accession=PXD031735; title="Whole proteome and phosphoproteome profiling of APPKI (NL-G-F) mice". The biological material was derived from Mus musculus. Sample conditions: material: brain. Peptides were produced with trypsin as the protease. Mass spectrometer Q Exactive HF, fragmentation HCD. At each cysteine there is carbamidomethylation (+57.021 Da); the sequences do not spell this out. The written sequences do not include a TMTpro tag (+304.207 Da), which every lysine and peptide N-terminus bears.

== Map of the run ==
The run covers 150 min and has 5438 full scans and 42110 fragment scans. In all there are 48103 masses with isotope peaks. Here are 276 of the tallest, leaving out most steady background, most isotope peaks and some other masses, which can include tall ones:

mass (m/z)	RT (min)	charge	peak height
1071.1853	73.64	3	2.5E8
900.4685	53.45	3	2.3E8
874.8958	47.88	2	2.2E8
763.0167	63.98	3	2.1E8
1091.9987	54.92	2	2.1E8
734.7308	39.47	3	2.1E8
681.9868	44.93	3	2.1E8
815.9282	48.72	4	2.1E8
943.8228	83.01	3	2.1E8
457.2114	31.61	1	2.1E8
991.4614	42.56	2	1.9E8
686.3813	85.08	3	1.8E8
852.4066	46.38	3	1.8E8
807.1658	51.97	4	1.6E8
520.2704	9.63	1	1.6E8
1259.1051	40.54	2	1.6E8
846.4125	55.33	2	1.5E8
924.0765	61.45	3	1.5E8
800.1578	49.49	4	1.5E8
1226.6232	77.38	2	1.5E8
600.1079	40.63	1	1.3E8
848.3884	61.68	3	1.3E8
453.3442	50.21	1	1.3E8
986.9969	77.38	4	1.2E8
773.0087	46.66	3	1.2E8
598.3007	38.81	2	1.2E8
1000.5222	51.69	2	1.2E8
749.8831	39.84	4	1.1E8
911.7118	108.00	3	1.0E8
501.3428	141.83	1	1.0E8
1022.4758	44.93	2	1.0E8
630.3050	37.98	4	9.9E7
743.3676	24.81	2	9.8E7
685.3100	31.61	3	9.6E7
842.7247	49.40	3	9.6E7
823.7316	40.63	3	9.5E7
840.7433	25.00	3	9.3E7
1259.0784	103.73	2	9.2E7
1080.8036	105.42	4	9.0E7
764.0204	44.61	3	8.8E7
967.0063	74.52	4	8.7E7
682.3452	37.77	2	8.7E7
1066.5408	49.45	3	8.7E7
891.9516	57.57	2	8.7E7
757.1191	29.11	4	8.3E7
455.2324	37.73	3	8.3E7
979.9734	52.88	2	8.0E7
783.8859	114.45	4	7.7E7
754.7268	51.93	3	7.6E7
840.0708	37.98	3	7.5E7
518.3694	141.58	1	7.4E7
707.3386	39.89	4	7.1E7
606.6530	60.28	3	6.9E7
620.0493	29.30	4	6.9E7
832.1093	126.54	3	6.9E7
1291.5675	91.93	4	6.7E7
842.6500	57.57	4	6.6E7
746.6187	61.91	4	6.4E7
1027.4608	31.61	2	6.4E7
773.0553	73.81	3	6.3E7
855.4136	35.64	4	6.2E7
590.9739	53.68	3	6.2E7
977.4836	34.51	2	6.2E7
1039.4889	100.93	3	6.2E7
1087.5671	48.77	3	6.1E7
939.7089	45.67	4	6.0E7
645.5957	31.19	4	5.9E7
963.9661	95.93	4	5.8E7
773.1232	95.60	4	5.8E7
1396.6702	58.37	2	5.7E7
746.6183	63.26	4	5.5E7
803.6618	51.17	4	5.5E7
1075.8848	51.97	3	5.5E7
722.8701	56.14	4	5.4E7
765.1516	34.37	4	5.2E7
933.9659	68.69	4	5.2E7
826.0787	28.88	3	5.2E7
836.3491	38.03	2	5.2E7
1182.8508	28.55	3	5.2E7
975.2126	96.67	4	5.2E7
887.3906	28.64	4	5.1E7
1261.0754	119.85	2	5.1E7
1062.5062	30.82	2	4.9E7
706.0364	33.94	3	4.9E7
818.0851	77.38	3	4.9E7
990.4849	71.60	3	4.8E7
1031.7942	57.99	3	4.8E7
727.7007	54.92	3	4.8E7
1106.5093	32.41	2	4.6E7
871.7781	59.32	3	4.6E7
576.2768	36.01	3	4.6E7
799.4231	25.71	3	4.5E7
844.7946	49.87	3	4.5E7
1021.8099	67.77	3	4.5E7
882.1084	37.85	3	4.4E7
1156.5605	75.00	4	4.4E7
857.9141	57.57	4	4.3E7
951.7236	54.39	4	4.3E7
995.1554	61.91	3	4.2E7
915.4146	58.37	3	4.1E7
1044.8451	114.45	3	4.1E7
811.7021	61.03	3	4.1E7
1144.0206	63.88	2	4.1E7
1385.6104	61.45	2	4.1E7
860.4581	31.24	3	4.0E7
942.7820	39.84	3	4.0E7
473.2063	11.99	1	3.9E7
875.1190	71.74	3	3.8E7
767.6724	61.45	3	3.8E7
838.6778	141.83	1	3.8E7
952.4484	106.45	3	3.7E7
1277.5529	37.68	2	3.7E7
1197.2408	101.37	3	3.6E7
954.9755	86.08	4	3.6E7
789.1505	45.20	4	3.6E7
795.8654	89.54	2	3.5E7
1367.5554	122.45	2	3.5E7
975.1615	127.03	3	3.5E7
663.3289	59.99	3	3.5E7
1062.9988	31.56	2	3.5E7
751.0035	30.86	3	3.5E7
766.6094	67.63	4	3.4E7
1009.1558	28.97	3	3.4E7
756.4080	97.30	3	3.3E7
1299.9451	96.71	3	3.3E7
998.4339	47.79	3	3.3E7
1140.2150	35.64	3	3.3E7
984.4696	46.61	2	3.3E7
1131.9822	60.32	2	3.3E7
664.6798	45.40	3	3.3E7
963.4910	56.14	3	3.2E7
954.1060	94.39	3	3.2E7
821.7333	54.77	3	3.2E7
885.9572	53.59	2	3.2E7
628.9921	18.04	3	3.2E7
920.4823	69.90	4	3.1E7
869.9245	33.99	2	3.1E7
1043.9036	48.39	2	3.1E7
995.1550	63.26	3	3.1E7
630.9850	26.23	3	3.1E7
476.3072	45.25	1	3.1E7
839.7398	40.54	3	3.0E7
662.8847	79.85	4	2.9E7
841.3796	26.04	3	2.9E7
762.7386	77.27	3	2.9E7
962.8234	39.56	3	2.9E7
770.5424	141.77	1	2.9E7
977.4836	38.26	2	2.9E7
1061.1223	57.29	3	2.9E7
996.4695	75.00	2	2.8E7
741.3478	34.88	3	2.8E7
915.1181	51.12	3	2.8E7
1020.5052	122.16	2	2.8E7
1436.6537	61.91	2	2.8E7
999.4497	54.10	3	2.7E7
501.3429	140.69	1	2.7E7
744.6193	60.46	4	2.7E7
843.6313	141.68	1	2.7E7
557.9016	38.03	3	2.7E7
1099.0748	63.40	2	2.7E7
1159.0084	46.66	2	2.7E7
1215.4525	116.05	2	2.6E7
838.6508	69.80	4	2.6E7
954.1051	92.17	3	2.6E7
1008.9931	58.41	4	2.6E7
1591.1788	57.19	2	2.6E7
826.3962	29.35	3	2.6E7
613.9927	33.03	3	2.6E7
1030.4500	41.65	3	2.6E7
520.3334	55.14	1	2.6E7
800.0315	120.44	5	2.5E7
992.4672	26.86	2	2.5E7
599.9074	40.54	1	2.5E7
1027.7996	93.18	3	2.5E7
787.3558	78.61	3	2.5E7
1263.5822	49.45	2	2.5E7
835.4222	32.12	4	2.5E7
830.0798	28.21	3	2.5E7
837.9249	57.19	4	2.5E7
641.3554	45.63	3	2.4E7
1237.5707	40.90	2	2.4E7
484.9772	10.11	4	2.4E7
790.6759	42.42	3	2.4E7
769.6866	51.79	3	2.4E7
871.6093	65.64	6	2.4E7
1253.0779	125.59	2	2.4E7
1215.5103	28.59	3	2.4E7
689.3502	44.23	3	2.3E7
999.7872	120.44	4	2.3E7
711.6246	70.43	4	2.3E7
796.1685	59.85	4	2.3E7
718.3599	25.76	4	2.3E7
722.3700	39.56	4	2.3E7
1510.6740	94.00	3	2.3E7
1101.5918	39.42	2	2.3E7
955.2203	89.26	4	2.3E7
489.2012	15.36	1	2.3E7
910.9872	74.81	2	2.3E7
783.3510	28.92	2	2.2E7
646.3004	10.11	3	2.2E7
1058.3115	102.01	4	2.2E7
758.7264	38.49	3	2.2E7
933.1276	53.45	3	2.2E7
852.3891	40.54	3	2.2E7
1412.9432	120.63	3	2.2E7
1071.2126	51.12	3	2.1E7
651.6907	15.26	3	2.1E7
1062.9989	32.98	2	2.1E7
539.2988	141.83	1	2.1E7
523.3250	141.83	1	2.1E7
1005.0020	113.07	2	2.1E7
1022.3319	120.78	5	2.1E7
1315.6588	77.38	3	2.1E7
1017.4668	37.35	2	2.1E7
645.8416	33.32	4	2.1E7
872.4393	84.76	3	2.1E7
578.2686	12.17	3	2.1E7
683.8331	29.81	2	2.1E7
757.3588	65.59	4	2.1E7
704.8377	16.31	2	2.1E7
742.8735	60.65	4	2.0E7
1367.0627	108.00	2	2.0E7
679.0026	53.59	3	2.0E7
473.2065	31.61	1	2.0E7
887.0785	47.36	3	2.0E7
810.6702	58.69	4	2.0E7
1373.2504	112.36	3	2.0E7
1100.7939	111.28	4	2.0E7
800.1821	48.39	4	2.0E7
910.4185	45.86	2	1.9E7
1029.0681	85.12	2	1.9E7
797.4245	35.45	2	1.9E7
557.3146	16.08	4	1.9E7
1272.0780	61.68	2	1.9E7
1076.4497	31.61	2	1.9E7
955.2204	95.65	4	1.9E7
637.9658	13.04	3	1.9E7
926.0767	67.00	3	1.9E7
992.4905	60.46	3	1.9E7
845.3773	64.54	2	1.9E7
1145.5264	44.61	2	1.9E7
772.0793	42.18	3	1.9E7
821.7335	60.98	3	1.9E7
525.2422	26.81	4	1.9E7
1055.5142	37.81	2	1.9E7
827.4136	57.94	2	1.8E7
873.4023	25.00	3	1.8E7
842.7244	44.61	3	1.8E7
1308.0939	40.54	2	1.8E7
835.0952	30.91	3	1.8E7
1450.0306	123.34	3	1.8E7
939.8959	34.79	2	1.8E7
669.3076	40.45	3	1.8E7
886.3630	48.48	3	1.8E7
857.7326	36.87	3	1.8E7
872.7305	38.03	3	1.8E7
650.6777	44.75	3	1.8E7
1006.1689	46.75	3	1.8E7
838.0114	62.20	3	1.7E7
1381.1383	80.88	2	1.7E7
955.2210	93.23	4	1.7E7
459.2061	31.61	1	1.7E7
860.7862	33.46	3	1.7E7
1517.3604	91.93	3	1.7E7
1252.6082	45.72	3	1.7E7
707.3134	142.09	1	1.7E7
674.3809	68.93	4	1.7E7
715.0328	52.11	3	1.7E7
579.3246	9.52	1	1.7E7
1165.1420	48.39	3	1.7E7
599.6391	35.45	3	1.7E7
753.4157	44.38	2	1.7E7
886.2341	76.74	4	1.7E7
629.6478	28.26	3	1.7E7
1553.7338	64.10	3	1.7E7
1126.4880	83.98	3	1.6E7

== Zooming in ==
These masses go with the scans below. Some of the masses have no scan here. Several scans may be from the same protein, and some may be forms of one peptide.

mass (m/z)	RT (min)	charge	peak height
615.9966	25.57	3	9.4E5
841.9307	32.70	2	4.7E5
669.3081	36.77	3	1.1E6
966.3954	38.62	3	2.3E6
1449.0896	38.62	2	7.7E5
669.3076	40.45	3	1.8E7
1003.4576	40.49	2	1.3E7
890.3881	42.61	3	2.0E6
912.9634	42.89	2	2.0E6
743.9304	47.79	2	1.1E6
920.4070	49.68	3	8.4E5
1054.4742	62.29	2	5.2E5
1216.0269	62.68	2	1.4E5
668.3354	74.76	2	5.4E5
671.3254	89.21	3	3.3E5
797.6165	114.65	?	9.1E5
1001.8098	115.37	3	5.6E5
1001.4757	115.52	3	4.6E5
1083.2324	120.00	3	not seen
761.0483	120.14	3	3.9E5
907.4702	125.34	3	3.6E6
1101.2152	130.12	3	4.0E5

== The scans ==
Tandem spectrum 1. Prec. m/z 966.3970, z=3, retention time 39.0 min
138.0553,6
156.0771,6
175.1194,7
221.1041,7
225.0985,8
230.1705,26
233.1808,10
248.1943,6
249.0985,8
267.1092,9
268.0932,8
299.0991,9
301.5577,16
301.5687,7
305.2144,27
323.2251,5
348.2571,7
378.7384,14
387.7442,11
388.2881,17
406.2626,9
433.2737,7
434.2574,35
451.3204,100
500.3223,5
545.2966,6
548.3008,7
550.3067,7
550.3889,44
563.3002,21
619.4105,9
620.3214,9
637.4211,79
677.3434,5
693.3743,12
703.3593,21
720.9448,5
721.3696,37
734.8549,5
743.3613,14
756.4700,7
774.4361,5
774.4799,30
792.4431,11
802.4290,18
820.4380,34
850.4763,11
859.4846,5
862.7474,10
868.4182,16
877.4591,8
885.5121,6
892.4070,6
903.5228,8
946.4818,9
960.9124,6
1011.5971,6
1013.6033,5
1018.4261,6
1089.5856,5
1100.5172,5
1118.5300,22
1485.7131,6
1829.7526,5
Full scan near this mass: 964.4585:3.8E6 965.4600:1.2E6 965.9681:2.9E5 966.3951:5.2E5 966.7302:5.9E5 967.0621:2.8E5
Peptide candidates: {"EEGTVGS[+79.9663]GDS[+79.9663]S[+79.9663]EEGEEHSVK": "95%"}
Ions assigned: 225.0985 -> internal HS | 249.0985 -> internal EH-H2O | 267.1092 -> internal EH | 305.2144 -> tag ion | 378.7384 -> y4-H2O 2+ | 387.7442 -> y4 2+ | 406.2626 -> a1 | 434.2574 -> b1 | 451.3204 -> y1 | 545.2966 -> y7 2+ | 550.3889 -> y2 | 563.3002 -> b2 | 619.4105 -> y3-H2O | 620.3214 -> b3 | 637.4211 -> y3 | 693.3743 -> a4 | 703.3593 -> b4-H2O | 721.3696 -> b4 | 756.4700 -> y4-H2O | 774.4799 -> y4 | 792.4431 -> a5 | 802.4290 -> b5-H2O | 820.4380 -> b5 | 877.4591 -> b6 | 885.5121 -> y5-H2O | 903.5228 -> y5 | 946.4818 -> b7-H3PO4 | 1089.5856 -> y7 | 1118.5300 -> b9-H3PO4

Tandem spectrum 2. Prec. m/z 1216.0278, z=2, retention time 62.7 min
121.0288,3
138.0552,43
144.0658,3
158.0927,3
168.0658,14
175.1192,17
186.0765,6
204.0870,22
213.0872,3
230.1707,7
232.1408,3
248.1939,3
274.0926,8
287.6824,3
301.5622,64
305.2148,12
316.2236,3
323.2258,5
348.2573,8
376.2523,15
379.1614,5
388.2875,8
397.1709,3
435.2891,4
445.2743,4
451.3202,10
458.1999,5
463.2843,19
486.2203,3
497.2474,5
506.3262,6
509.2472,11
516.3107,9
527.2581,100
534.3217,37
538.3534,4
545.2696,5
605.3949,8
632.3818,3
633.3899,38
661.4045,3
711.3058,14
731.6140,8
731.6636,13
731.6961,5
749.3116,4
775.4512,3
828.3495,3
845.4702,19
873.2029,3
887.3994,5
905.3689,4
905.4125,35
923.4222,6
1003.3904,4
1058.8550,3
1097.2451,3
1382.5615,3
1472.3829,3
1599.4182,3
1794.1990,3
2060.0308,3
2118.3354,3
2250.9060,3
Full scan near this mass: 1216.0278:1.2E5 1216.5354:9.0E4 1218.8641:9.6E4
Peptide candidates: {"ASAVPDPS[+79.9663]SVDPPSDPS[+79.9663]ADR": "45%", "ASAVPDPSS[+79.9663]VDPPSDPS[+79.9663]ADR": "30%", "ASAVPDPS[+79.9663]SVDPPS[+79.9663]DPSADR": "5%", "ASAVPDPSS[+79.9663]VDPPS[+79.9663]DPSADR": "5%"}
Positional isomers that this scan does not fully resolve.
Ions assigned (first sequence): 158.0927 -> y1-NH3 | 175.1192 -> y1 | 213.0872 -> internal PD | 305.2148 -> tag ion | 348.2573 -> a1 | 376.2523 -> b1 | 397.1709 -> internal DPPS | 435.2891 -> a2 | 445.2743 -> b2-H2O | 463.2843 -> b2 | 506.3262 -> a3 | 516.3107 -> b3-H2O | 527.2581 -> y5-H3PO4 | 534.3217 -> b3 | 605.3949 -> a4 | 633.3899 -> b4 | 845.4702 -> b6 | 923.4222 -> y9-H3PO4 | 1003.3904 -> y9-H2O

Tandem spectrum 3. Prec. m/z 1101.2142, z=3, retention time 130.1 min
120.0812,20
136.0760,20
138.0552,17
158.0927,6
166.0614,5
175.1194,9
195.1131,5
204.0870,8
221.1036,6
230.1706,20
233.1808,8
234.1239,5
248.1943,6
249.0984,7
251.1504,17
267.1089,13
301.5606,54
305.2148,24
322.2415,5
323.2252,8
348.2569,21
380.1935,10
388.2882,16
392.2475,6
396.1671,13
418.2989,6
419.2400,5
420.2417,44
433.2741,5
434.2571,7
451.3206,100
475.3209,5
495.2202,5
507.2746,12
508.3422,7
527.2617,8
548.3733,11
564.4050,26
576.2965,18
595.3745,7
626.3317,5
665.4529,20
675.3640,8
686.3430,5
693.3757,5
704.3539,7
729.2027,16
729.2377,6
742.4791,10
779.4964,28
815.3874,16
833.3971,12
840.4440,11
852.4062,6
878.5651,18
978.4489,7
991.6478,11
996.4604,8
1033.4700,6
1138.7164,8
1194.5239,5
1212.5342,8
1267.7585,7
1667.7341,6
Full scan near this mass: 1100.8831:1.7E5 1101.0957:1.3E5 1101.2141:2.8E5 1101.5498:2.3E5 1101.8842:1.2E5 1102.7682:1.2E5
Peptide candidates: {"DSS[+79.9663]QEYTDSTGIDLHEFLVNTLK selected as M+1": "95%"}
Ions assigned: 120.0812 -> imm. F | 136.0760 -> imm. Y | 249.0984 -> internal HE-H2O | 251.1504 -> internal LH | 267.1089 -> internal HE | 305.2148 -> tag ion | 380.1935 -> internal LHE | 392.2475 -> a1 | 420.2417 -> b1 | 451.3206 -> y1 | 495.2202 -> internal DLHE | 507.2746 -> b2 | 527.2617 -> internal LHEF | 564.4050 -> y2 | 576.2965 -> b3-H3PO4 | 665.4529 -> y3 | 704.3539 -> b4-H3PO4 | 779.4964 -> y4 | 833.3971 -> b5-H3PO4 | 878.5651 -> y5 | 991.6478 -> y6 | 996.4604 -> b6-H3PO4 | 1138.7164 -> y7 | 1212.5342 -> b8-H3PO4 | 1267.7585 -> y8

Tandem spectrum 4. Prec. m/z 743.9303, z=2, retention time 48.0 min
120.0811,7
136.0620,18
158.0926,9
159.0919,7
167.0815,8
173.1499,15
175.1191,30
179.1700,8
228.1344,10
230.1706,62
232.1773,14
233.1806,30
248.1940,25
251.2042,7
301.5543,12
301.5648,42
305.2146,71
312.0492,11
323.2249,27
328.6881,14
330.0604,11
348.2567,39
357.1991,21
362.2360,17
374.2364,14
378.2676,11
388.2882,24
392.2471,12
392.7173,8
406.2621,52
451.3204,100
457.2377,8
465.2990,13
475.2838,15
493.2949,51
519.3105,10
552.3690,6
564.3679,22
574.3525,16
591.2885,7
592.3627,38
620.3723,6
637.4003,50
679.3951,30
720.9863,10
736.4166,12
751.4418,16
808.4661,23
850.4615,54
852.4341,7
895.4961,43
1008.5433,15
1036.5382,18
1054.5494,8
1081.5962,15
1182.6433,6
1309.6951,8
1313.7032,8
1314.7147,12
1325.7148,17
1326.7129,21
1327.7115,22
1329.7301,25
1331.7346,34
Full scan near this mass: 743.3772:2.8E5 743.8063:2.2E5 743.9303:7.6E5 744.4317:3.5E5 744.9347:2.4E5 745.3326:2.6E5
Peptide candidates: {"TSVSGNWK": "99%"}
Ions assigned: 159.0919 -> imm. W | 305.2146 -> tag ion | 378.2676 -> a1 | 406.2621 -> b1 | 451.3204 -> y1 | 465.2990 -> a2 | 475.2838 -> b2-H2O | 493.2949 -> b2 | 564.3679 -> a3 | 574.3525 -> b3-H2O | 592.3627 -> b3 | 620.3723 -> y2-NH3 | 637.4003 -> y2 | 679.3951 -> b4 | 736.4166 -> b5 | 751.4418 -> y3 | 808.4661 -> y4 | 850.4615 -> b6 | 895.4961 -> y5 | 1008.5433 -> a7 | 1036.5382 -> b7 | 1081.5962 -> y7

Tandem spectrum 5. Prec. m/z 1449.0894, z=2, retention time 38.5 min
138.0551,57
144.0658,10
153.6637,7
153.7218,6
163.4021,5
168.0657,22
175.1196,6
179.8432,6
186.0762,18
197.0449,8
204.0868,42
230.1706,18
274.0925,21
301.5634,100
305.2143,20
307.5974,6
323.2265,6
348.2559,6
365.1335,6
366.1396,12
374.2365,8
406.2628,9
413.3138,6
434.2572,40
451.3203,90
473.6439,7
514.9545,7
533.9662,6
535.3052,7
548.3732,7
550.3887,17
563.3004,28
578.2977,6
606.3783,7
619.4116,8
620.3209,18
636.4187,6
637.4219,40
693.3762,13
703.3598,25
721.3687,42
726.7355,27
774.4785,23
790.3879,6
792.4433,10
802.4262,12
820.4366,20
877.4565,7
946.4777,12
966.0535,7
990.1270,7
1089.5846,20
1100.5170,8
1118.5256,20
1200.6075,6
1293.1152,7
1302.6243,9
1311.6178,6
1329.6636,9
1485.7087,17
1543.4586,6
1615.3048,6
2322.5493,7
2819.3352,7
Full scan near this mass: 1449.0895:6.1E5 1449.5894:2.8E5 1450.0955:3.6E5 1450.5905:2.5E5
The same neutral mass as scan 1, at another charge and at about the same time. Shared peaks include that scan's b4, b5, b6, y1, y2, y3, y4 and y7.
Peptide candidates: {"EEGTVGS[+79.9663]GDS[+79.9663]S[+79.9663]EEGEEHSVK": "95%"}
Ions assigned: 305.2143 -> tag ion | 406.2628 -> a1 | 434.2572 -> b1 | 451.3203 -> y1 | 535.3052 -> a2 | 550.3887 -> y2 | 563.3004 -> b2 | 619.4116 -> y3-H2O | 620.3209 -> b3 | 637.4219 -> y3 | 693.3762 -> a4 | 703.3598 -> b4-H2O | 721.3687 -> b4 | 774.4785 -> y4 | 792.4433 -> a5 | 802.4262 -> b5-H2O | 820.4366 -> b5 | 877.4565 -> b6 | 946.4777 -> b7-H3PO4 | 1089.5846 -> y7 | 1118.5256 -> b9-H3PO4 | 1200.6075 -> y8-H2O | 1329.6636 -> y9-H2O

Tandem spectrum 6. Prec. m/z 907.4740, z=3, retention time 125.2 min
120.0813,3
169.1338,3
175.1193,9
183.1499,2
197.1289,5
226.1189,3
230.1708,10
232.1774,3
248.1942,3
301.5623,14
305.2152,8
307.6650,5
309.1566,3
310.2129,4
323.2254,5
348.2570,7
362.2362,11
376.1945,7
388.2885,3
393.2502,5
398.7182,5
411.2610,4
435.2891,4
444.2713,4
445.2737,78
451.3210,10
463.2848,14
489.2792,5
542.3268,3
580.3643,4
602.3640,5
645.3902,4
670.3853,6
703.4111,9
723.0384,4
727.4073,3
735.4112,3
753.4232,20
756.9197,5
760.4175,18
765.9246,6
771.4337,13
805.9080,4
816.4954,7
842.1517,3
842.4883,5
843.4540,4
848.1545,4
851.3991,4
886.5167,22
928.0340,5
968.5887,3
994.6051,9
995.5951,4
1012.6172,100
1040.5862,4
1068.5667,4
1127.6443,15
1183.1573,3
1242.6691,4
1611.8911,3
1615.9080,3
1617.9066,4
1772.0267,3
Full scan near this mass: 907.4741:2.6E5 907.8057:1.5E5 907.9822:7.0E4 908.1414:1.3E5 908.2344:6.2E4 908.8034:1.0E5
Peptide candidates: {"GT[+79.9663]PQT[+79.9663]PKDDPVLTLLSNR": "99%"}
Ions assigned: 169.1338 -> internal PV-CO | 175.1193 -> y1 | 197.1289 -> internal PV | 226.1189 -> internal PQ | 305.2152 -> tag ion | 310.2129 -> internal PVL | 362.2362 -> b1 | 376.1945 -> y3 | 411.2610 -> internal PVLT | 445.2737 -> b2-H3PO4 | 489.2792 -> y4 | 542.3268 -> b3-H3PO4 | 602.3640 -> y5 | 645.3902 -> internal PKD | 670.3853 -> b4-H3PO4 | 703.4111 -> y6 | 760.4175 -> internal PKDD | 805.9080 -> b9-H3PO4 2+ | 816.4954 -> y7 | 851.3991 -> b5-H3PO4 | 886.5167 -> y13 2+ | 928.0340 -> y14-H3PO4 2+ | 994.6051 -> y9-H2O | 995.5951 -> y9-NH3 | 1012.6172 -> y9 | 1040.5862 -> y16-H3PO4 2+ | 1127.6443 -> y10 | 1242.6691 -> y11 | 1772.0267 -> y13

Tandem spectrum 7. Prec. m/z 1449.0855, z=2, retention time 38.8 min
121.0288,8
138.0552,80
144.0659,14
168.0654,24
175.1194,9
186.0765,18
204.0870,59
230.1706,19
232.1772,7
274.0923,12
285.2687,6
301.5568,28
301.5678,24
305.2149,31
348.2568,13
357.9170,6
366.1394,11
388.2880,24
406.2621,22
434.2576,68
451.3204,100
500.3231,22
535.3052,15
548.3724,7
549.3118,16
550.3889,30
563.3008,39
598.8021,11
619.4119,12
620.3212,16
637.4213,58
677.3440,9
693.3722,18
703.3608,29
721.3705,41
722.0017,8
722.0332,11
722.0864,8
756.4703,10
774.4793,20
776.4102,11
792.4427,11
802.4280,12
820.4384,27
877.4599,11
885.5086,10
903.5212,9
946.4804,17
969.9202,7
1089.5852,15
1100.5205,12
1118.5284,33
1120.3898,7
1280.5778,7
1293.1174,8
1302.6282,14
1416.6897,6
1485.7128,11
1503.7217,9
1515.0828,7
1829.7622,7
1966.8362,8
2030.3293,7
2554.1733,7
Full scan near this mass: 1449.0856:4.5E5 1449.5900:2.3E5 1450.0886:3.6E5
The same precursor as scan 5 and at about the same time. The peaks in common include scan 5's b4, b5, b6, y1, y2, y3, y4 and y7.
Peptide candidates: {"EEGTVGS[+79.9663]GDS[+79.9663]S[+79.9663]EEGEEHSVK": "95%"}
Ions assigned: 305.2149 -> tag ion | 406.2621 -> a1 | 434.2576 -> b1 | 451.3204 -> y1 | 535.3052 -> a2 | 550.3889 -> y2 | 563.3008 -> b2 | 619.4119 -> y3-H2O | 620.3212 -> b3 | 637.4213 -> y3 | 693.3722 -> a4 | 703.3608 -> b4-H2O | 721.3705 -> b4 | 756.4703 -> y4-H2O | 774.4793 -> y4 | 792.4427 -> a5 | 802.4280 -> b5-H2O | 820.4384 -> b5 | 877.4599 -> b6 | 885.5086 -> y5-H2O | 903.5212 -> y5 | 946.4804 -> b7-H3PO4 | 1089.5852 -> y7 | 1118.5284 -> b9-H3PO4 | 1416.6897 -> y10-H3PO4

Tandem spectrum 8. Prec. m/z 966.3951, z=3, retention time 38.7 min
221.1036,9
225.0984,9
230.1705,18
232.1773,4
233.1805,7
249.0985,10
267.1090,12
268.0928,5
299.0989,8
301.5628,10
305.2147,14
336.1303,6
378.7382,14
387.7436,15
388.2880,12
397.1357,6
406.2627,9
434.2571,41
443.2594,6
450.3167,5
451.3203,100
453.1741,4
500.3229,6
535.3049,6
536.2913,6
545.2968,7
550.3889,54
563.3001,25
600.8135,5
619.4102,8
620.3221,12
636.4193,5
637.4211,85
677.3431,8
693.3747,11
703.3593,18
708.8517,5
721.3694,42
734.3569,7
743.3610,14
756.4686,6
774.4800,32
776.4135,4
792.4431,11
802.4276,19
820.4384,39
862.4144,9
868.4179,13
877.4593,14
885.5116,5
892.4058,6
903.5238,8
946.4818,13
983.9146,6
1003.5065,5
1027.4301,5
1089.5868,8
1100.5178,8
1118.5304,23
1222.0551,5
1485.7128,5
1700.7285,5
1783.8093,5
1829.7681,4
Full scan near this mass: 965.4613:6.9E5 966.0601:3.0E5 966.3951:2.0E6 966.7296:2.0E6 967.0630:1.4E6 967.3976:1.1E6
Same neutral mass as scan 5, in a different charge state and at about the same time. Recurring here: that scan's b4, b5, b6, y1, y2, y3, y4 and y7.
Peptide candidates: {"EEGTVGS[+79.9663]GDS[+79.9663]S[+79.9663]EEGEEHSVK": "95%"}
Ions assigned: 225.0984 -> internal HS | 249.0985 -> internal EH-H2O | 267.1090 -> internal EH | 305.2147 -> tag ion | 378.7382 -> y4-H2O 2+ | 387.7436 -> y4 2+ | 406.2627 -> a1 | 434.2571 -> b1 | 443.2594 -> y5-H2O 2+ | 451.3203 -> y1 | 453.1741 -> internal GEEH | 535.3049 -> a2 | 536.2913 -> y7-H2O 2+ | 545.2968 -> y7 2+ | 550.3889 -> y2 | 563.3001 -> b2 | 600.8135 -> y8-H2O 2+ | 619.4102 -> y3-H2O | 620.3221 -> b3 | 637.4211 -> y3 | 693.3747 -> a4 | 703.3593 -> b4-H2O | 708.8517 -> y10-H3PO4 2+ | 721.3694 -> b4 | 756.4686 -> y4-H2O | 774.4800 -> y4 | 792.4431 -> a5 | 802.4276 -> b5-H2O | 820.4384 -> b5 | 877.4593 -> b6 | 885.5116 -> y5-H2O | 903.5238 -> y5 | 946.4818 -> b7-H3PO4 | 1003.5065 -> b8-H3PO4 | 1089.5868 -> y7 | 1118.5304 -> b9-H3PO4

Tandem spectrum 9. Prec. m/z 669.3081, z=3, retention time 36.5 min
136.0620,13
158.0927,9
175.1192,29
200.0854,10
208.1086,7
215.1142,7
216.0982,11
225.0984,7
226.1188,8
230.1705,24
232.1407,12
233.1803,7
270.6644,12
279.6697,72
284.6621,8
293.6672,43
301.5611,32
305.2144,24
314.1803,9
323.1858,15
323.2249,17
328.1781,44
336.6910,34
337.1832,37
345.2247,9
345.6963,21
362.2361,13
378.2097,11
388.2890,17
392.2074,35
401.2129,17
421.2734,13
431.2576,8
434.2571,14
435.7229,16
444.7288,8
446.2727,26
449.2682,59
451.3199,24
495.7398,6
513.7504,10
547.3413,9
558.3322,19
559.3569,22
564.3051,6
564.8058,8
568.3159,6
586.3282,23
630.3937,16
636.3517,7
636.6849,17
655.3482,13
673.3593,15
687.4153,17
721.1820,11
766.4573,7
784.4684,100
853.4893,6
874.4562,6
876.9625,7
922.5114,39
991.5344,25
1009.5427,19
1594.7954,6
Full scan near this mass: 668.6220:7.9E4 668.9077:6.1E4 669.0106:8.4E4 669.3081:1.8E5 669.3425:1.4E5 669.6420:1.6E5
Peptide candidates: {"GSHSQSS[+79.9663]S[+79.9663]PGALTLGR": "50%", "GSHSQS[+79.9663]SS[+79.9663]PGALTLGR": "45%"}
Positional isomers that this scan does not fully resolve.
Ions assigned (first sequence): 158.0927 -> y1-NH3 | 175.1192 -> y1 | 215.1142 -> y2-NH3 | 216.0982 -> internal SQ | 225.0984 -> internal SH | 226.1188 -> internal PGA | 232.1407 -> y2 | 284.6621 -> b3-H2O 2+ | 293.6672 -> b3 2+ | 305.2144 -> tag ion | 328.1781 -> b4-H2O 2+ | 337.1832 -> b4 2+ | 345.2247 -> y3 | 362.2361 -> b1 | 392.2074 -> b5-H2O 2+ | 401.2129 -> b5 2+ | 421.2734 -> a2 | 431.2576 -> b2-H2O | 435.7229 -> b6-H2O 2+ | 444.7288 -> b6 2+ | 446.2727 -> y4 | 449.2682 -> b2 | 558.3322 -> a3 | 559.3569 -> y5 | 568.3159 -> b3-H2O | 586.3282 -> b3 | 630.3937 -> y6 | 655.3482 -> b4-H2O | 673.3593 -> b4 | 687.4153 -> y7 | 766.4573 -> y8-H2O | 784.4684 -> y8 | 853.4893 -> y9-H3PO4

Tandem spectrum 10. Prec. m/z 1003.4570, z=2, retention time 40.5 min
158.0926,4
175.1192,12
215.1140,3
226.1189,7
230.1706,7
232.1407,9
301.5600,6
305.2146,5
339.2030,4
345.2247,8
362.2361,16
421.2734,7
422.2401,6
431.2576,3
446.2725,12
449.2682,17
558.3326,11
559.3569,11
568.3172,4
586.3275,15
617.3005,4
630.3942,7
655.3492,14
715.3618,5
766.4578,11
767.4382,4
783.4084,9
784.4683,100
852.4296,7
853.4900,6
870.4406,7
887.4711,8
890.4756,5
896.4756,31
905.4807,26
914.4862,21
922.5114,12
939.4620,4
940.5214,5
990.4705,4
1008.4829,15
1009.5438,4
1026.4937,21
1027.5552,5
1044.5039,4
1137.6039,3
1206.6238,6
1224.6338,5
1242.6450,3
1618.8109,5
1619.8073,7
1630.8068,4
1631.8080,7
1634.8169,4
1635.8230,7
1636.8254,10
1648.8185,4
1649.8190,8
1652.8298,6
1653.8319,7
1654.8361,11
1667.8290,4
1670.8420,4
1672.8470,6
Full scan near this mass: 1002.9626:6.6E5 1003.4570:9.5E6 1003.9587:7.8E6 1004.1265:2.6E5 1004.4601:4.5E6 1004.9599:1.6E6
Peptide candidates: {"GSHS[+79.9663]QSSS[+79.9663]PGALTLGR": "90%", "GS[+79.9663]HSQSSS[+79.9663]PGALTLGR": "5%"}
Positional isomers that this scan does not fully resolve.
Ions assigned (first sequence): 158.0926 -> y1-NH3 | 175.1192 -> y1 | 215.1140 -> y2-NH3 | 226.1189 -> internal PGA | 232.1407 -> y2 | 305.2146 -> tag ion | 339.2030 -> internal PGAL | 345.2247 -> y3 | 362.2361 -> b1 | 421.2734 -> a2 | 431.2576 -> b2-H2O | 446.2725 -> y4 | 449.2682 -> b2 | 558.3326 -> a3 | 559.3569 -> y5 | 568.3172 -> b3-H2O | 586.3275 -> b3 | 630.3942 -> y6 | 655.3492 -> b4-H3PO4 | 766.4578 -> y8-H2O | 767.4382 -> y8-NH3 | 783.4084 -> b5-H3PO4 | 784.4683 -> y8 | 853.4900 -> y9-H3PO4 | 870.4406 -> b6-H3PO4 | 940.5214 -> y10-H3PO4 | 1027.5552 -> y11-H3PO4

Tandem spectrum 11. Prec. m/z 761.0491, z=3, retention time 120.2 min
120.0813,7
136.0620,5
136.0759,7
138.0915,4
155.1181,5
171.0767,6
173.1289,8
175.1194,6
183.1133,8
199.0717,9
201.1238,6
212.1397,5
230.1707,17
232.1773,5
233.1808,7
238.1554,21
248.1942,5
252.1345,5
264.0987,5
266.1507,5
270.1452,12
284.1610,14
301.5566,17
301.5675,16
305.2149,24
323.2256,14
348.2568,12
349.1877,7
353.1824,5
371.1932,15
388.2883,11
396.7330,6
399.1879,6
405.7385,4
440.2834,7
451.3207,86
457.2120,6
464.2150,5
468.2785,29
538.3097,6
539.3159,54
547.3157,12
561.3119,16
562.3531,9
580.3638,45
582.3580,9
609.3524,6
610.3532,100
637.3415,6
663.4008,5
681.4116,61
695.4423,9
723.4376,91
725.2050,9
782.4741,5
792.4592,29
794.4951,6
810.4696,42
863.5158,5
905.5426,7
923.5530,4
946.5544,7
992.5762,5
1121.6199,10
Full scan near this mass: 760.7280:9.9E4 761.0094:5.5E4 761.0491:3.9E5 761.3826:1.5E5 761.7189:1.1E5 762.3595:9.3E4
Peptide candidates: {"YAALSLS[+79.9663]ETS[+79.9663]LTEK": "80%", "YAALSLS[+79.9663]ET[+79.9663]SLTEK": "15%"}
Positional isomers that this scan does not fully resolve.
Ions assigned (first sequence): 136.0759 -> imm. Y | 173.1289 -> internal LS-CO | 183.1133 -> internal LS-H2O | 201.1238 -> internal LS | 305.2149 -> tag ion | 440.2834 -> a1 | 451.3207 -> y1 | 468.2785 -> b1 | 539.3159 -> b2 | 562.3531 -> y2-H2O | 580.3638 -> y2 | 582.3580 -> a3 | 610.3532 -> b3 | 663.4008 -> y3-H2O | 681.4116 -> y3 | 695.4423 -> a4 | 723.4376 -> b4 | 782.4741 -> a5 | 792.4592 -> b5-H2O | 794.4951 -> y4 | 810.4696 -> b5 | 863.5158 -> y5-H3PO4 | 905.5426 -> b6-H2O | 923.5530 -> b6 | 992.5762 -> b7-H3PO4 | 1121.6199 -> b8-H3PO4

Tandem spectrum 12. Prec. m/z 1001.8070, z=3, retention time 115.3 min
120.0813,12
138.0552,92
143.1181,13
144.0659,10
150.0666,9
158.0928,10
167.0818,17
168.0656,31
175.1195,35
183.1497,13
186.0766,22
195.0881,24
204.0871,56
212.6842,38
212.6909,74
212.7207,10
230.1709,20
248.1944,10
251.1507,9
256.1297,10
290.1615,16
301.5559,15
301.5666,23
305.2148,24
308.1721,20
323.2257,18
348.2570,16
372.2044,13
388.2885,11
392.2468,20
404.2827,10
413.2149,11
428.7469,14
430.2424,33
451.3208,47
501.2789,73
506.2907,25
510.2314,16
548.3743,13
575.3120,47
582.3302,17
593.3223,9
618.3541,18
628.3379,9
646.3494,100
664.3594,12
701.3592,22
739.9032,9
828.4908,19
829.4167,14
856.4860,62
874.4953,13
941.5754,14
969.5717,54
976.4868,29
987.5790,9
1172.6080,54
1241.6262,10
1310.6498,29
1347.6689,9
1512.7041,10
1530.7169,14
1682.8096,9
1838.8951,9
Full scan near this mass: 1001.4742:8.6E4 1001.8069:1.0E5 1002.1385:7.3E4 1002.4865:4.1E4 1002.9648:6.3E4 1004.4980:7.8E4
Peptide candidates: {"SNS[+79.9663]APLIHGLSDSS[+79.9663]PVFQAEAPSAR selected as M+1": "90%", "SNS[+79.9663]APLIHGLSDS[+79.9663]SPVFQAEAPSAR selected as M+1": "5%"}
Positional isomers that this scan does not fully resolve.
Ions assigned (first sequence): 120.0813 -> imm. F | 158.0928 -> y1-NH3 | 175.1195 -> y1 | 195.0881 -> internal HG | 251.1507 -> internal IH | 256.1297 -> internal APS | 305.2148 -> tag ion | 308.1721 -> internal IHG | 392.2468 -> b1 | 413.2149 -> y4-NH3 | 430.2424 -> y4 | 501.2789 -> y5 | 506.2907 -> b2 | 575.3120 -> b3-H3PO4 | 582.3302 -> b9-H3PO4 2+ | 646.3494 -> b4-H3PO4 | 701.3592 -> y7 | 739.9032 -> b12-H3PO4 2+ | 829.4167 -> y8 | 856.4860 -> b6-H3PO4 | 969.5717 -> b7-H3PO4 | 976.4868 -> y9 | 1172.6080 -> y11 | 1241.6262 -> y12-H3PO4 | 1530.7169 -> y15-H3PO4

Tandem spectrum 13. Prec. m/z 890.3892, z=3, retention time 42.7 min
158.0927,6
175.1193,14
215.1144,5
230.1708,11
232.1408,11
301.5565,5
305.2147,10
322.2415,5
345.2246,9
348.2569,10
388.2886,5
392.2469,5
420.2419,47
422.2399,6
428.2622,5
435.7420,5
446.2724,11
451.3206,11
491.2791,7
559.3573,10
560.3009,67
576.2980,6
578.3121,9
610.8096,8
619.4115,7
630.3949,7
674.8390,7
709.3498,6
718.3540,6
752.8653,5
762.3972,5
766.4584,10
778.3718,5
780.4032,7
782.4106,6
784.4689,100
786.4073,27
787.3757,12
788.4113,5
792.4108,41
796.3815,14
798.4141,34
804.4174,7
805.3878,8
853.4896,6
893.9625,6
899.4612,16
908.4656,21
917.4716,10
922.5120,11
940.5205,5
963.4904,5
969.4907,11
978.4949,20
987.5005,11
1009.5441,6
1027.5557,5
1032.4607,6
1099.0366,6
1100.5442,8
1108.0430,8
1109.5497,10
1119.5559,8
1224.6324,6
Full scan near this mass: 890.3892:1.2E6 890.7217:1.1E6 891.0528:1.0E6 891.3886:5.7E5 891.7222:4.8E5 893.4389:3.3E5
Relative to scan 10, this peptide measures about 663.25 Da heavier. The peaks in common include that scan's y1, y2, y3, y4, y5, y6 and y8.
Peptide candidates: {"DAS[+79.9663]PGRGSHS[+79.9663]QSSS[+79.9663]PGALTLGR": "80%", "DASPGRGS[+79.9663]HS[+79.9663]QSSS[+79.9663]PGALTLGR": "5%"}
Positional isomers that this scan does not fully resolve.
Ions assigned (first sequence): 158.0927 -> y1-NH3 | 175.1193 -> y1 | 215.1144 -> y2-NH3 | 232.1408 -> y2 | 305.2147 -> tag ion | 345.2246 -> y3 | 392.2469 -> a1 | 420.2419 -> b1 | 428.2622 -> y4-H2O | 435.7420 -> b6-H3PO4 2+ | 446.2724 -> y4 | 491.2791 -> b2 | 559.3573 -> y5 | 560.3009 -> b3-H3PO4 | 576.2980 -> b9-H3PO4 2+ | 578.3121 -> y12-H3PO4 2+ | 630.3949 -> y6 | 766.4584 -> y8-H2O | 784.4689 -> y8 | 853.4896 -> y9-H3PO4 | 940.5205 -> y10-H3PO4 | 1027.5557 -> y11-H3PO4

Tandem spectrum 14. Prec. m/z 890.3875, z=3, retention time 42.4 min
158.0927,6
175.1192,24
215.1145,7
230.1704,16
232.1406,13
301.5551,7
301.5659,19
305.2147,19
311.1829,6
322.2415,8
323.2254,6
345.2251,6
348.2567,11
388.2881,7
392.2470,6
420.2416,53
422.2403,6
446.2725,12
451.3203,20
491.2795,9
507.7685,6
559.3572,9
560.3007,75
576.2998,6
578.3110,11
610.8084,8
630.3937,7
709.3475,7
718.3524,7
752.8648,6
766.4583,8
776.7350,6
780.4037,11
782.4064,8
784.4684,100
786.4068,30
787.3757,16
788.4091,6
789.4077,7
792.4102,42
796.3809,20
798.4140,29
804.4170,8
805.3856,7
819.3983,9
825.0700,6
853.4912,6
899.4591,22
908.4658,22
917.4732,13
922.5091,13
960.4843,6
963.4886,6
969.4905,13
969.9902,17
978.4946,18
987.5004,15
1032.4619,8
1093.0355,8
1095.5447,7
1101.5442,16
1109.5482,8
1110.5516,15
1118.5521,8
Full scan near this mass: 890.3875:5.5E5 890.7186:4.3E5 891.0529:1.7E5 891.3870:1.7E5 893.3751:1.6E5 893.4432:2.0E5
Peptide candidates: {"DAS[+79.9663]PGRGSHSQSS[+79.9663]S[+79.9663]PGALTLGR": "30%", "DASPGRGS[+79.9663]HSQSS[+79.9663]S[+79.9663]PGALTLGR": "25%", "DAS[+79.9663]PGRGSHS[+79.9663]QSSS[+79.9663]PGALTLGR": "15%", "DASPGRGS[+79.9663]HS[+79.9663]QSSS[+79.9663]PGALTLGR": "10%"}
Positional isomers that this scan does not fully resolve.
Ions assigned (first sequence): 158.0927 -> y1-NH3 | 175.1192 -> y1 | 215.1145 -> y2-NH3 | 232.1406 -> y2 | 305.2147 -> tag ion | 311.1829 -> internal PGR | 345.2251 -> y3 | 392.2470 -> a1 | 420.2416 -> b1 | 446.2725 -> y4 | 491.2795 -> b2 | 507.7685 -> b8-H3PO4 2+ | 559.3572 -> y5 | 560.3007 -> b3-H3PO4 | 576.2998 -> b9-H3PO4 2+ | 630.3937 -> y6 | 766.4583 -> y8-H2O | 784.4684 -> y8 | 853.4912 -> y9-H3PO4

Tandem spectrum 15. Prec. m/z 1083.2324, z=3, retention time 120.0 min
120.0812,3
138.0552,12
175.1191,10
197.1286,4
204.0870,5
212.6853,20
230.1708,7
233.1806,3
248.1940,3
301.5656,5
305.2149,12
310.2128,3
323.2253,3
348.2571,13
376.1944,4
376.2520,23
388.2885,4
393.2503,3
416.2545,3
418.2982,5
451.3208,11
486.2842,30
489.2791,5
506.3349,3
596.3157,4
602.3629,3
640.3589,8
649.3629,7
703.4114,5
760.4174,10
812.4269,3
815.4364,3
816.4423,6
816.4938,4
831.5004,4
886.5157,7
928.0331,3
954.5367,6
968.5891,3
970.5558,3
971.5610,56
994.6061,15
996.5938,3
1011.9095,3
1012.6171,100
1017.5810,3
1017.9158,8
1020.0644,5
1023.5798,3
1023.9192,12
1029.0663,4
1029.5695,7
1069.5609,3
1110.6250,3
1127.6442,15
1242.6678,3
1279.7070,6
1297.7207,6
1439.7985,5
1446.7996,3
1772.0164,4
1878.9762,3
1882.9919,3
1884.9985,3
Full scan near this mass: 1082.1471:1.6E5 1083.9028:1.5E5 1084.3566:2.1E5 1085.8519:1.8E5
Peptide candidates: {"APTTRGT[+79.9663]PQT[+79.9663]PKDDPVLTLLSNR selected as M+1": "95%"}
Ions assigned: 175.1191 -> y1 | 197.1286 -> internal PV | 305.2149 -> tag ion | 310.2128 -> internal PVL | 348.2571 -> a1 | 376.1944 -> y3 | 376.2520 -> b1 | 416.2545 -> b5 2+ | 486.2842 -> b7-H3PO4 2+ | 489.2791 -> y4 | 602.3629 -> y5 | 703.4114 -> y6 | 760.4174 -> internal PKDD | 816.4938 -> y7 | 831.5004 -> b5 | 886.5157 -> y13 2+ | 928.0331 -> y14-H3PO4 2+ | 971.5610 -> b7-H3PO4 | 994.6061 -> y9-H2O | 1012.6171 -> y9 | 1110.6250 -> y10-NH3 | 1127.6442 -> y10 | 1242.6678 -> y11 | 1772.0164 -> y13

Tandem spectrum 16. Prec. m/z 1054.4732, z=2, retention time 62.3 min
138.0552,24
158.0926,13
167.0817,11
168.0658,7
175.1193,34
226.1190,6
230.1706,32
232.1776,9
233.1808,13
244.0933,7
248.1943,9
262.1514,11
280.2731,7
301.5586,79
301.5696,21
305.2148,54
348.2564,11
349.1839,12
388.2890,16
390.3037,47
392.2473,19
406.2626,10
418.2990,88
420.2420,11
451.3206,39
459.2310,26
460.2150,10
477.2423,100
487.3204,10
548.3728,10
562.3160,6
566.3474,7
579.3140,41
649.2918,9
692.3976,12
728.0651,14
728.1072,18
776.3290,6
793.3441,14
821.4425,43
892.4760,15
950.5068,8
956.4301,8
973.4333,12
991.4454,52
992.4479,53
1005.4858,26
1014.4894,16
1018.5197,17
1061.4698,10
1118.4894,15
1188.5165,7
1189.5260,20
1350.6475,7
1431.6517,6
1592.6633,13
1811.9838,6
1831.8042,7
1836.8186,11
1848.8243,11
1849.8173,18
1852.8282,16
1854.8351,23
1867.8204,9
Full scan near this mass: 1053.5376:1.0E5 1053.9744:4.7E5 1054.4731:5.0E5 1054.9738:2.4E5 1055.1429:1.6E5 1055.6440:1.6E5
Peptide candidates: {"ICLEAGS[+79.9663]PTGSGDQSSR selected as M+2": "90%"}
Ions assigned: 158.0926 -> y1-NH3 | 175.1193 -> y1 | 262.1514 -> y2 | 305.2148 -> tag ion | 349.1839 -> y3 | 390.3037 -> a1 | 418.2990 -> b1 | 459.2310 -> y4-H2O | 460.2150 -> y4-NH3 | 477.2423 -> y4 | 649.2918 -> y6 | 793.3441 -> y8 | 973.4333 -> y10-H2O | 991.4454 -> y10 | 992.4479 -> y10 iso1 | 1188.5165 -> y13-H3PO4 | 1189.5260 -> y13-H3PO4 iso1

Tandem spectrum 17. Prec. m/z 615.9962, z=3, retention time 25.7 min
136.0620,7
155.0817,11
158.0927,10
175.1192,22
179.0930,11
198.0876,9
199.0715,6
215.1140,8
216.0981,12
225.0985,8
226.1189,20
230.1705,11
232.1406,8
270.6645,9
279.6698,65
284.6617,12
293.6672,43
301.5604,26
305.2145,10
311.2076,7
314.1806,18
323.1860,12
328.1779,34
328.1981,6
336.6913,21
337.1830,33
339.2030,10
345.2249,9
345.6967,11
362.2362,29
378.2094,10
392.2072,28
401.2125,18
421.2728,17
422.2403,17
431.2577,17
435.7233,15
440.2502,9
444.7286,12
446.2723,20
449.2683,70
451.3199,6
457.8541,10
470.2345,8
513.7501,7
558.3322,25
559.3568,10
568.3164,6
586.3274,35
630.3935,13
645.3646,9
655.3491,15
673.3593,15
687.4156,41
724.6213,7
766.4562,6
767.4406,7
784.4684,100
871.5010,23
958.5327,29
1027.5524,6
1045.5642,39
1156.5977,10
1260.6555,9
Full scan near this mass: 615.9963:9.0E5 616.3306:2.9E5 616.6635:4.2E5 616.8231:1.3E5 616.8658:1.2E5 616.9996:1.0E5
Against scan 10, the neutral mass is about 159.93 Da lighter. The peaks in common include scan 10's b3, y1, y2, y3, y4, y5, y6 and y8.
Peptide candidates: {"GSHSQSSSPGALTLGR": "99%"}
Ions assigned: 155.0817 -> internal PG | 158.0927 -> y1-NH3 | 175.1192 -> y1 | 198.0876 -> internal SQ-H2O | 215.1140 -> y2-NH3 | 216.0981 -> internal SQ | 225.0985 -> internal SH | 226.1189 -> internal PGA | 232.1406 -> y2 | 284.6617 -> b3-H2O 2+ | 293.6672 -> b3 2+ | 305.2145 -> tag ion | 328.1779 -> b4-H2O 2+ | 328.1981 -> y3-NH3 | 337.1830 -> b4 2+ | 339.2030 -> internal PGAL | 345.2249 -> y3 | 362.2362 -> b1 | 392.2072 -> b5-H2O 2+ | 401.2125 -> b5 2+ | 421.2728 -> a2 | 431.2577 -> b2-H2O | 435.7233 -> b6-H2O 2+ | 440.2502 -> internal PGALT | 444.7286 -> b6 2+ | 446.2723 -> y4 | 449.2683 -> b2 | 558.3322 -> a3 | 559.3568 -> y5 | 568.3164 -> b3-H2O | 586.3274 -> b3 | 630.3935 -> y6 | 645.3646 -> a4 | 655.3491 -> b4-H2O | 673.3593 -> b4 | 687.4156 -> y7 | 766.4562 -> y8-H2O | 767.4406 -> y8-NH3 | 784.4684 -> y8 | 871.5010 -> y9 | 958.5327 -> y10 | 1027.5524 -> y11-H2O | 1045.5642 -> y11 | 1156.5977 -> y12-NH3 | 1260.6555 -> y13

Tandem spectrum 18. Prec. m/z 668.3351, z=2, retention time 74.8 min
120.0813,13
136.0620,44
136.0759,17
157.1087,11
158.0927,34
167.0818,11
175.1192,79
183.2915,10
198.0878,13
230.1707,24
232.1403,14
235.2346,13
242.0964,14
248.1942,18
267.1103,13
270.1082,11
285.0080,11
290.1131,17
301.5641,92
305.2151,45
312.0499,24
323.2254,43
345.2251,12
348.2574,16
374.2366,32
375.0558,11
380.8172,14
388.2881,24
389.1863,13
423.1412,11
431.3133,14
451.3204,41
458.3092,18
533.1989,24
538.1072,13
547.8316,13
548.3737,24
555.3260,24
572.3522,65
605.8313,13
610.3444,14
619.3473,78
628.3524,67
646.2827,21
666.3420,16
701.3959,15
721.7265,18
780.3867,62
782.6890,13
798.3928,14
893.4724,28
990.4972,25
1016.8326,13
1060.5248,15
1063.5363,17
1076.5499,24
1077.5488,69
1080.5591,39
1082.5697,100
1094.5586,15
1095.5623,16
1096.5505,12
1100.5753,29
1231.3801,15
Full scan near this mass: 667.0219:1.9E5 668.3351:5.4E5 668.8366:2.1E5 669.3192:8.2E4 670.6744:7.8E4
Peptide candidates: {"S[+79.9663]YENLLGR": "99%"}
Ions assigned: 136.0759 -> imm. Y | 157.1087 -> y1-H2O | 158.0927 -> y1-NH3 | 175.1192 -> y1 | 232.1403 -> y2 | 305.2151 -> tag ion | 345.2251 -> y3 | 458.3092 -> y4 | 555.3260 -> y5-NH3 | 572.3522 -> y5 | 619.3473 -> parent-H3PO4 2+ | 666.3420 -> b3-H3PO4 | 701.3959 -> y6 | 780.3867 -> b4-H3PO4 | 893.4724 -> b5-H3PO4

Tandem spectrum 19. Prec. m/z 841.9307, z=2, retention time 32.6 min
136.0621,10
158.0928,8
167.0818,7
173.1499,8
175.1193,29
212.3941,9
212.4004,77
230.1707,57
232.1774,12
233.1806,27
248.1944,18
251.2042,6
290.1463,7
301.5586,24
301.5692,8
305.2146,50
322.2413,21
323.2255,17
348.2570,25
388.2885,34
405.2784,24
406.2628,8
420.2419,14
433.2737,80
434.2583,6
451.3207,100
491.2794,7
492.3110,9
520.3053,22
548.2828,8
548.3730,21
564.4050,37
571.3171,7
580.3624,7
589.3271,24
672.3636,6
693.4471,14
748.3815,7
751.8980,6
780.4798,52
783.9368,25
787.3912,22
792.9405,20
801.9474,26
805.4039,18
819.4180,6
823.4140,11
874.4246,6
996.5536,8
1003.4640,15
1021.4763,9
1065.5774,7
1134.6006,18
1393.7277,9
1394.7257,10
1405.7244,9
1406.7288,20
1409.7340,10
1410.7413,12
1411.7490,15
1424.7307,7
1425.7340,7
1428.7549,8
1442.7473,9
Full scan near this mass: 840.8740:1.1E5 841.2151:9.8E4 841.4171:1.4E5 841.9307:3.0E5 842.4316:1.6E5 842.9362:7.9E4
Peptide candidates: {"QSS[+79.9663]TDSELK": "98%"}
Ions assigned: 305.2146 -> tag ion | 405.2784 -> a1 | 433.2737 -> b1 | 451.3207 -> y1 | 492.3110 -> a2 | 520.3053 -> b2 | 564.4050 -> y2 | 589.3271 -> b3-H3PO4 | 693.4471 -> y3 | 780.4798 -> y4 | 792.9405 -> parent-H3PO4 2+ | 805.4039 -> b5-H3PO4 | 996.5536 -> y6 | 1021.4763 -> b7-H3PO4 | 1065.5774 -> y7-H3PO4

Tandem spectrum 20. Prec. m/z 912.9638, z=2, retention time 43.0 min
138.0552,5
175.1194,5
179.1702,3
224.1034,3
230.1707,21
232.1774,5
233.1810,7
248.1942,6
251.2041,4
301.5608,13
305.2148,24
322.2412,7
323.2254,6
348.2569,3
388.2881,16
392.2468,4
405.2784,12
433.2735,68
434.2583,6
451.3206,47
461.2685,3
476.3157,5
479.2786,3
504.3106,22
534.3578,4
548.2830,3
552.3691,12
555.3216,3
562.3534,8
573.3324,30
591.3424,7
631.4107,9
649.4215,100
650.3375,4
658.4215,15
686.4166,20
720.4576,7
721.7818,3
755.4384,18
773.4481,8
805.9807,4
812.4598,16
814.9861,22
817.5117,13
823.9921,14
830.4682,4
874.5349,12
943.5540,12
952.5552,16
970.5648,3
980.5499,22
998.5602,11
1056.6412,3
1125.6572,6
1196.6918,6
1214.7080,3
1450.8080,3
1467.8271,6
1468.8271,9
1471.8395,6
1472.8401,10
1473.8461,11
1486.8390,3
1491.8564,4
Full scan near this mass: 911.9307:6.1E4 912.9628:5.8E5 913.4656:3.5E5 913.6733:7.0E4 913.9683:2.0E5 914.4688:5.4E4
Peptide candidates: {"QAS[+79.9663]IS[+79.9663]GPAPTK": "99%"}
Ions assigned: 305.2148 -> tag ion | 405.2784 -> a1 | 433.2735 -> b1 | 451.3206 -> y1 | 476.3157 -> a2 | 504.3106 -> b2 | 534.3578 -> y2-H2O | 552.3691 -> y2 | 573.3324 -> b3-H3PO4 | 631.4107 -> y3-H2O | 649.4215 -> y3 | 686.4166 -> b4-H3PO4 | 720.4576 -> y4 | 817.5117 -> y5 | 874.5349 -> y6 | 943.5540 -> y7-H3PO4 | 1056.6412 -> y8-H3PO4

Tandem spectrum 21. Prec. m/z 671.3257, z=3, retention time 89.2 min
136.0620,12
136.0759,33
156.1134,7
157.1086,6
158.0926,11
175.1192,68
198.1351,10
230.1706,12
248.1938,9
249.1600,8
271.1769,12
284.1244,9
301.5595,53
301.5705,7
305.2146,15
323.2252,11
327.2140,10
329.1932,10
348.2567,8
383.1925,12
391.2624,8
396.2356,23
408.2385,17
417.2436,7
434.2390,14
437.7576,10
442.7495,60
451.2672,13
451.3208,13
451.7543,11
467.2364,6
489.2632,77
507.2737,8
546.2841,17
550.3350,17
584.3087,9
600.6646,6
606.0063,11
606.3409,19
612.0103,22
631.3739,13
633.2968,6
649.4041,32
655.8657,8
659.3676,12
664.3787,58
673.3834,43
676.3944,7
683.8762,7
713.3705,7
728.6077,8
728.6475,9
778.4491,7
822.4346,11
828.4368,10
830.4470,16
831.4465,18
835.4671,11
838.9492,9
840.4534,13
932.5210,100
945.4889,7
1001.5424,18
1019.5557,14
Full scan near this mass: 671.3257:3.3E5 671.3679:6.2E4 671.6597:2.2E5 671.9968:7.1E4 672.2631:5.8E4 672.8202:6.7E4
Peptide candidates: {"S[+79.9663]DGLRS[+79.9663]PGEVVYLR": "99%"}
Ions assigned: 136.0759 -> imm. Y | 157.1086 -> y1-H2O | 158.0926 -> y1-NH3 | 175.1192 -> y1 | 271.1769 -> y2-NH3 | 284.1244 -> internal PGE | 305.2146 -> tag ion | 327.2140 -> internal GLR | 383.1925 -> internal PGEV | 408.2385 -> b5-H3PO4 2+ | 434.2390 -> y3-NH3 | 451.2672 -> y3 | 489.2632 -> b2-H3PO4 | 546.2841 -> b3-H3PO4 | 550.3350 -> y4 | 633.2968 -> b9-H3PO4 2+ | 649.4041 -> y5 | 659.3676 -> b4-H3PO4 | 664.3787 -> y12-H3PO4 2+ | 713.3705 -> y12 2+ | 778.4491 -> y6 | 835.4671 -> y7 | 932.5210 -> y8 | 1001.5424 -> y9-H3PO4

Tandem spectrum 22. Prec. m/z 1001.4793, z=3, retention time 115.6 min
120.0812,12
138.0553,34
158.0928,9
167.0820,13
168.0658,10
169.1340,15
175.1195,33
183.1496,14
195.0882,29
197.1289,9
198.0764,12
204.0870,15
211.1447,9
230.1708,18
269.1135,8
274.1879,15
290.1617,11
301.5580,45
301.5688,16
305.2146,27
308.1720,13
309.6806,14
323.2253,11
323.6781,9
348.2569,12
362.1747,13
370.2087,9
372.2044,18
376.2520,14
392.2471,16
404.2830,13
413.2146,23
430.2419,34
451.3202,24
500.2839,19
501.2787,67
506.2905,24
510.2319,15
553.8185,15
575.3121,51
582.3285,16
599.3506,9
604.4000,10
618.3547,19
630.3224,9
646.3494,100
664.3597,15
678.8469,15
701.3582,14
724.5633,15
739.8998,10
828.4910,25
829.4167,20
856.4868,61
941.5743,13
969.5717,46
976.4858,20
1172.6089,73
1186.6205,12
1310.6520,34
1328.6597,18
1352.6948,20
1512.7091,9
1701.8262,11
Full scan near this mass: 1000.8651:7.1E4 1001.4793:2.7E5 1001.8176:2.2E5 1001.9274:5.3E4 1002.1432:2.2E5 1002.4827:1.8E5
Peptide candidates: {"SNS[+79.9663]APLIHGLSDSS[+79.9663]PVFQAEAPSAR": "80%", "SNS[+79.9663]APLIHGLSDS[+79.9663]SPVFQAEAPSAR": "10%"}
Positional isomers that this scan does not fully resolve.
Ions assigned (first sequence): 120.0812 -> imm. F | 158.0928 -> y1-NH3 | 169.1340 -> internal PV-CO | 175.1195 -> y1 | 183.1496 -> internal PL-CO | 195.0882 -> internal HG | 197.1289 -> internal PV | 211.1447 -> internal PL | 305.2146 -> tag ion | 308.1720 -> internal IHG | 392.2471 -> b1 | 413.2146 -> y4-NH3 | 430.2419 -> y4 | 501.2787 -> y5 | 506.2905 -> b2 | 553.8185 -> b8-H3PO4 2+ | 575.3121 -> b3-H3PO4 | 582.3285 -> b9-H3PO4 2+ | 630.3224 -> y6 | 646.3494 -> b4-H3PO4 | 701.3582 -> y7 | 739.8998 -> b12-H3PO4 2+ | 829.4167 -> y8 | 856.4868 -> b6-H3PO4 | 969.5717 -> b7-H3PO4 | 976.4858 -> y9 | 1172.6089 -> y11 | 1328.6597 -> y13-H3PO4

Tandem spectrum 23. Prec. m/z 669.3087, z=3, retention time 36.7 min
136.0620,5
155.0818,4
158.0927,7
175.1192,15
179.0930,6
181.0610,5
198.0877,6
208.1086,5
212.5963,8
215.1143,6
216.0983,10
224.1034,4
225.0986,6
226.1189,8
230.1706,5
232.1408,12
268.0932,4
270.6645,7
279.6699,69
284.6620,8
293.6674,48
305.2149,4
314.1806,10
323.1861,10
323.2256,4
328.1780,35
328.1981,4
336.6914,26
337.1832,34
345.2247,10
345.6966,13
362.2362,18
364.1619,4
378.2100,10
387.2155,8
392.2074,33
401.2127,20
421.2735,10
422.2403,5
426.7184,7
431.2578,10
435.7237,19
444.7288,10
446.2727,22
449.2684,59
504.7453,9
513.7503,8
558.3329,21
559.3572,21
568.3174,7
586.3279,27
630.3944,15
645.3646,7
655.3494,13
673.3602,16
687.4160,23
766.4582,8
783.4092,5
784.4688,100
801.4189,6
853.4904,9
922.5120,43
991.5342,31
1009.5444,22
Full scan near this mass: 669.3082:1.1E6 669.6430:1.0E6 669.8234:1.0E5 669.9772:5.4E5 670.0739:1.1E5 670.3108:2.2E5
Peptide candidates: {"GSHSQS[+79.9663]SS[+79.9663]PGALTLGR": "50%", "GSHSQSS[+79.9663]S[+79.9663]PGALTLGR": "45%"}
Positional isomers that this scan does not fully resolve.
Ions assigned (first sequence): 155.0818 -> internal PG | 158.0927 -> y1-NH3 | 175.1192 -> y1 | 198.0877 -> internal SQ-H2O | 215.1143 -> y2-NH3 | 216.0983 -> internal SQ | 225.0986 -> internal SH | 226.1189 -> internal PGA | 232.1408 -> y2 | 284.6620 -> b3-H2O 2+ | 293.6674 -> b3 2+ | 305.2149 -> tag ion | 328.1780 -> b4-H2O 2+ | 328.1981 -> y3-NH3 | 337.1832 -> b4 2+ | 345.2247 -> y3 | 362.2362 -> b1 | 392.2074 -> b5-H2O 2+ | 401.2127 -> b5 2+ | 421.2735 -> a2 | 431.2578 -> b2-H2O | 435.7237 -> b6-H3PO4 2+ | 446.2727 -> y4 | 449.2684 -> b2 | 558.3329 -> a3 | 559.3572 -> y5 | 568.3174 -> b3-H2O | 586.3279 -> b3 | 630.3944 -> y6 | 645.3646 -> a4 | 655.3494 -> b4-H2O | 673.3602 -> b4 | 687.4160 -> y7 | 766.4582 -> y8-H2O | 783.4092 -> b5-H2O | 784.4688 -> y8 | 801.4189 -> b5 | 853.4904 -> y9-H3PO4

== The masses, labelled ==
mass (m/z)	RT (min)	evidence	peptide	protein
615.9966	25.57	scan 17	GSHSQSSSPGALTLGR	Syn1
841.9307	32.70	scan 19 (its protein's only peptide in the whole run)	QSS[+79.9663]TDSELK	R3hdm2 (rests on one peptide)
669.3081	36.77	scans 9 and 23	GSHSQSS[+79.9663]S[+79.9663]PGALTLGR (site uncertain)	Syn1
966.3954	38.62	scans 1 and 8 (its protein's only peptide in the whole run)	EEGTVGS[+79.9663]GDS[+79.9663]S[+79.9663]EEGEEHSVK	Hirip3 (rests on one peptide)
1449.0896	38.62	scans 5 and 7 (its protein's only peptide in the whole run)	EEGTVGS[+79.9663]GDS[+79.9663]S[+79.9663]EEGEEHSVK	Hirip3 (rests on one peptide)
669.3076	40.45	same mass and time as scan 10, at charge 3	GSHS[+79.9663]QSSS[+79.9663]PGALTLGR (site uncertain)	Syn1
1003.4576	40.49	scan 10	GSHS[+79.9663]QSSS[+79.9663]PGALTLGR (site uncertain)	Syn1
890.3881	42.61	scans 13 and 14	DAS[+79.9663]PGRGSHS[+79.9663]QSSS[+79.9663]PGALTLGR (site uncertain)	Syn1
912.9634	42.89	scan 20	QAS[+79.9663]IS[+79.9663]GPAPTK	Syn1
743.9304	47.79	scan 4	TSVSGNWK	Syn1
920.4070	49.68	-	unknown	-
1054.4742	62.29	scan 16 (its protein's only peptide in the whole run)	ICLEAGS[+79.9663]PTGSGDQSSR selected as M+2	Amer2 (rests on one peptide)
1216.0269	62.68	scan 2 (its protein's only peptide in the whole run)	ASAVPDPS[+79.9663]SVDPPSDPS[+79.9663]ADR (site uncertain)	Amer2 (rests on one peptide)
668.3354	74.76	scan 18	S[+79.9663]YENLLGR	Ajm1
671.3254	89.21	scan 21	S[+79.9663]DGLRS[+79.9663]PGEVVYLR	Cnnm1
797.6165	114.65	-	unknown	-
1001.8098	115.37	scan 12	SNS[+79.9663]APLIHGLSDSS[+79.9663]PVFQAEAPSAR selected as M+1 (site uncertain)	Pabir1
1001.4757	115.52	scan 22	SNS[+79.9663]APLIHGLSDSS[+79.9663]PVFQAEAPSAR (site uncertain)	Pabir1
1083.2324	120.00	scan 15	APTTRGT[+79.9663]PQT[+79.9663]PKDDPVLTLLSNR selected as M+1	Cnnm1
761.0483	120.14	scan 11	YAALSLS[+79.9663]ETS[+79.9663]LTEK (site uncertain)	Ajm1
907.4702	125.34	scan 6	GT[+79.9663]PQT[+79.9663]PKDDPVLTLLSNR	Cnnm1
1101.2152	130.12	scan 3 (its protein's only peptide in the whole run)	DSS[+79.9663]QEYTDSTGIDLHEFLVNTLK selected as M+1	R3hdm2 (rests on one peptide)

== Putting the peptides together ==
- Scans 2 and 16: 2 peptides of APC membrane recruitment protein 2 (Amer2, Q8CCJ4). These scans cover residues 274-290 and 343-362 of its 672 residues.
- Scans 3 and 19: 2 peptides of R3H domain-containing protein 2 (R3hdm2, Q80TM6). These scans cover residues 141-163 and 345-353 of its 1044 residues.
- Scans 4, 9, 10, 13, 17, 20 and 23: 4 peptides of Synapsin-1 (Syn1, O88935). These scans cover residues 329-336, 425-446 and 566-576 of its 706 residues. Scan 14 may belong here too.
- Scans 6, 15 and 21: 3 peptides of Metal transporter (Cnnm1, A0A286YDL2). These scans cover residues 836-858 and 866-879 of its 972 residues.
- Scans 11 and 18: 2 peptides of Apical junction component 1 homolog (Ajm1, A2AJA9). These scans cover residues 468-475 and 503-516 of its 974 residues.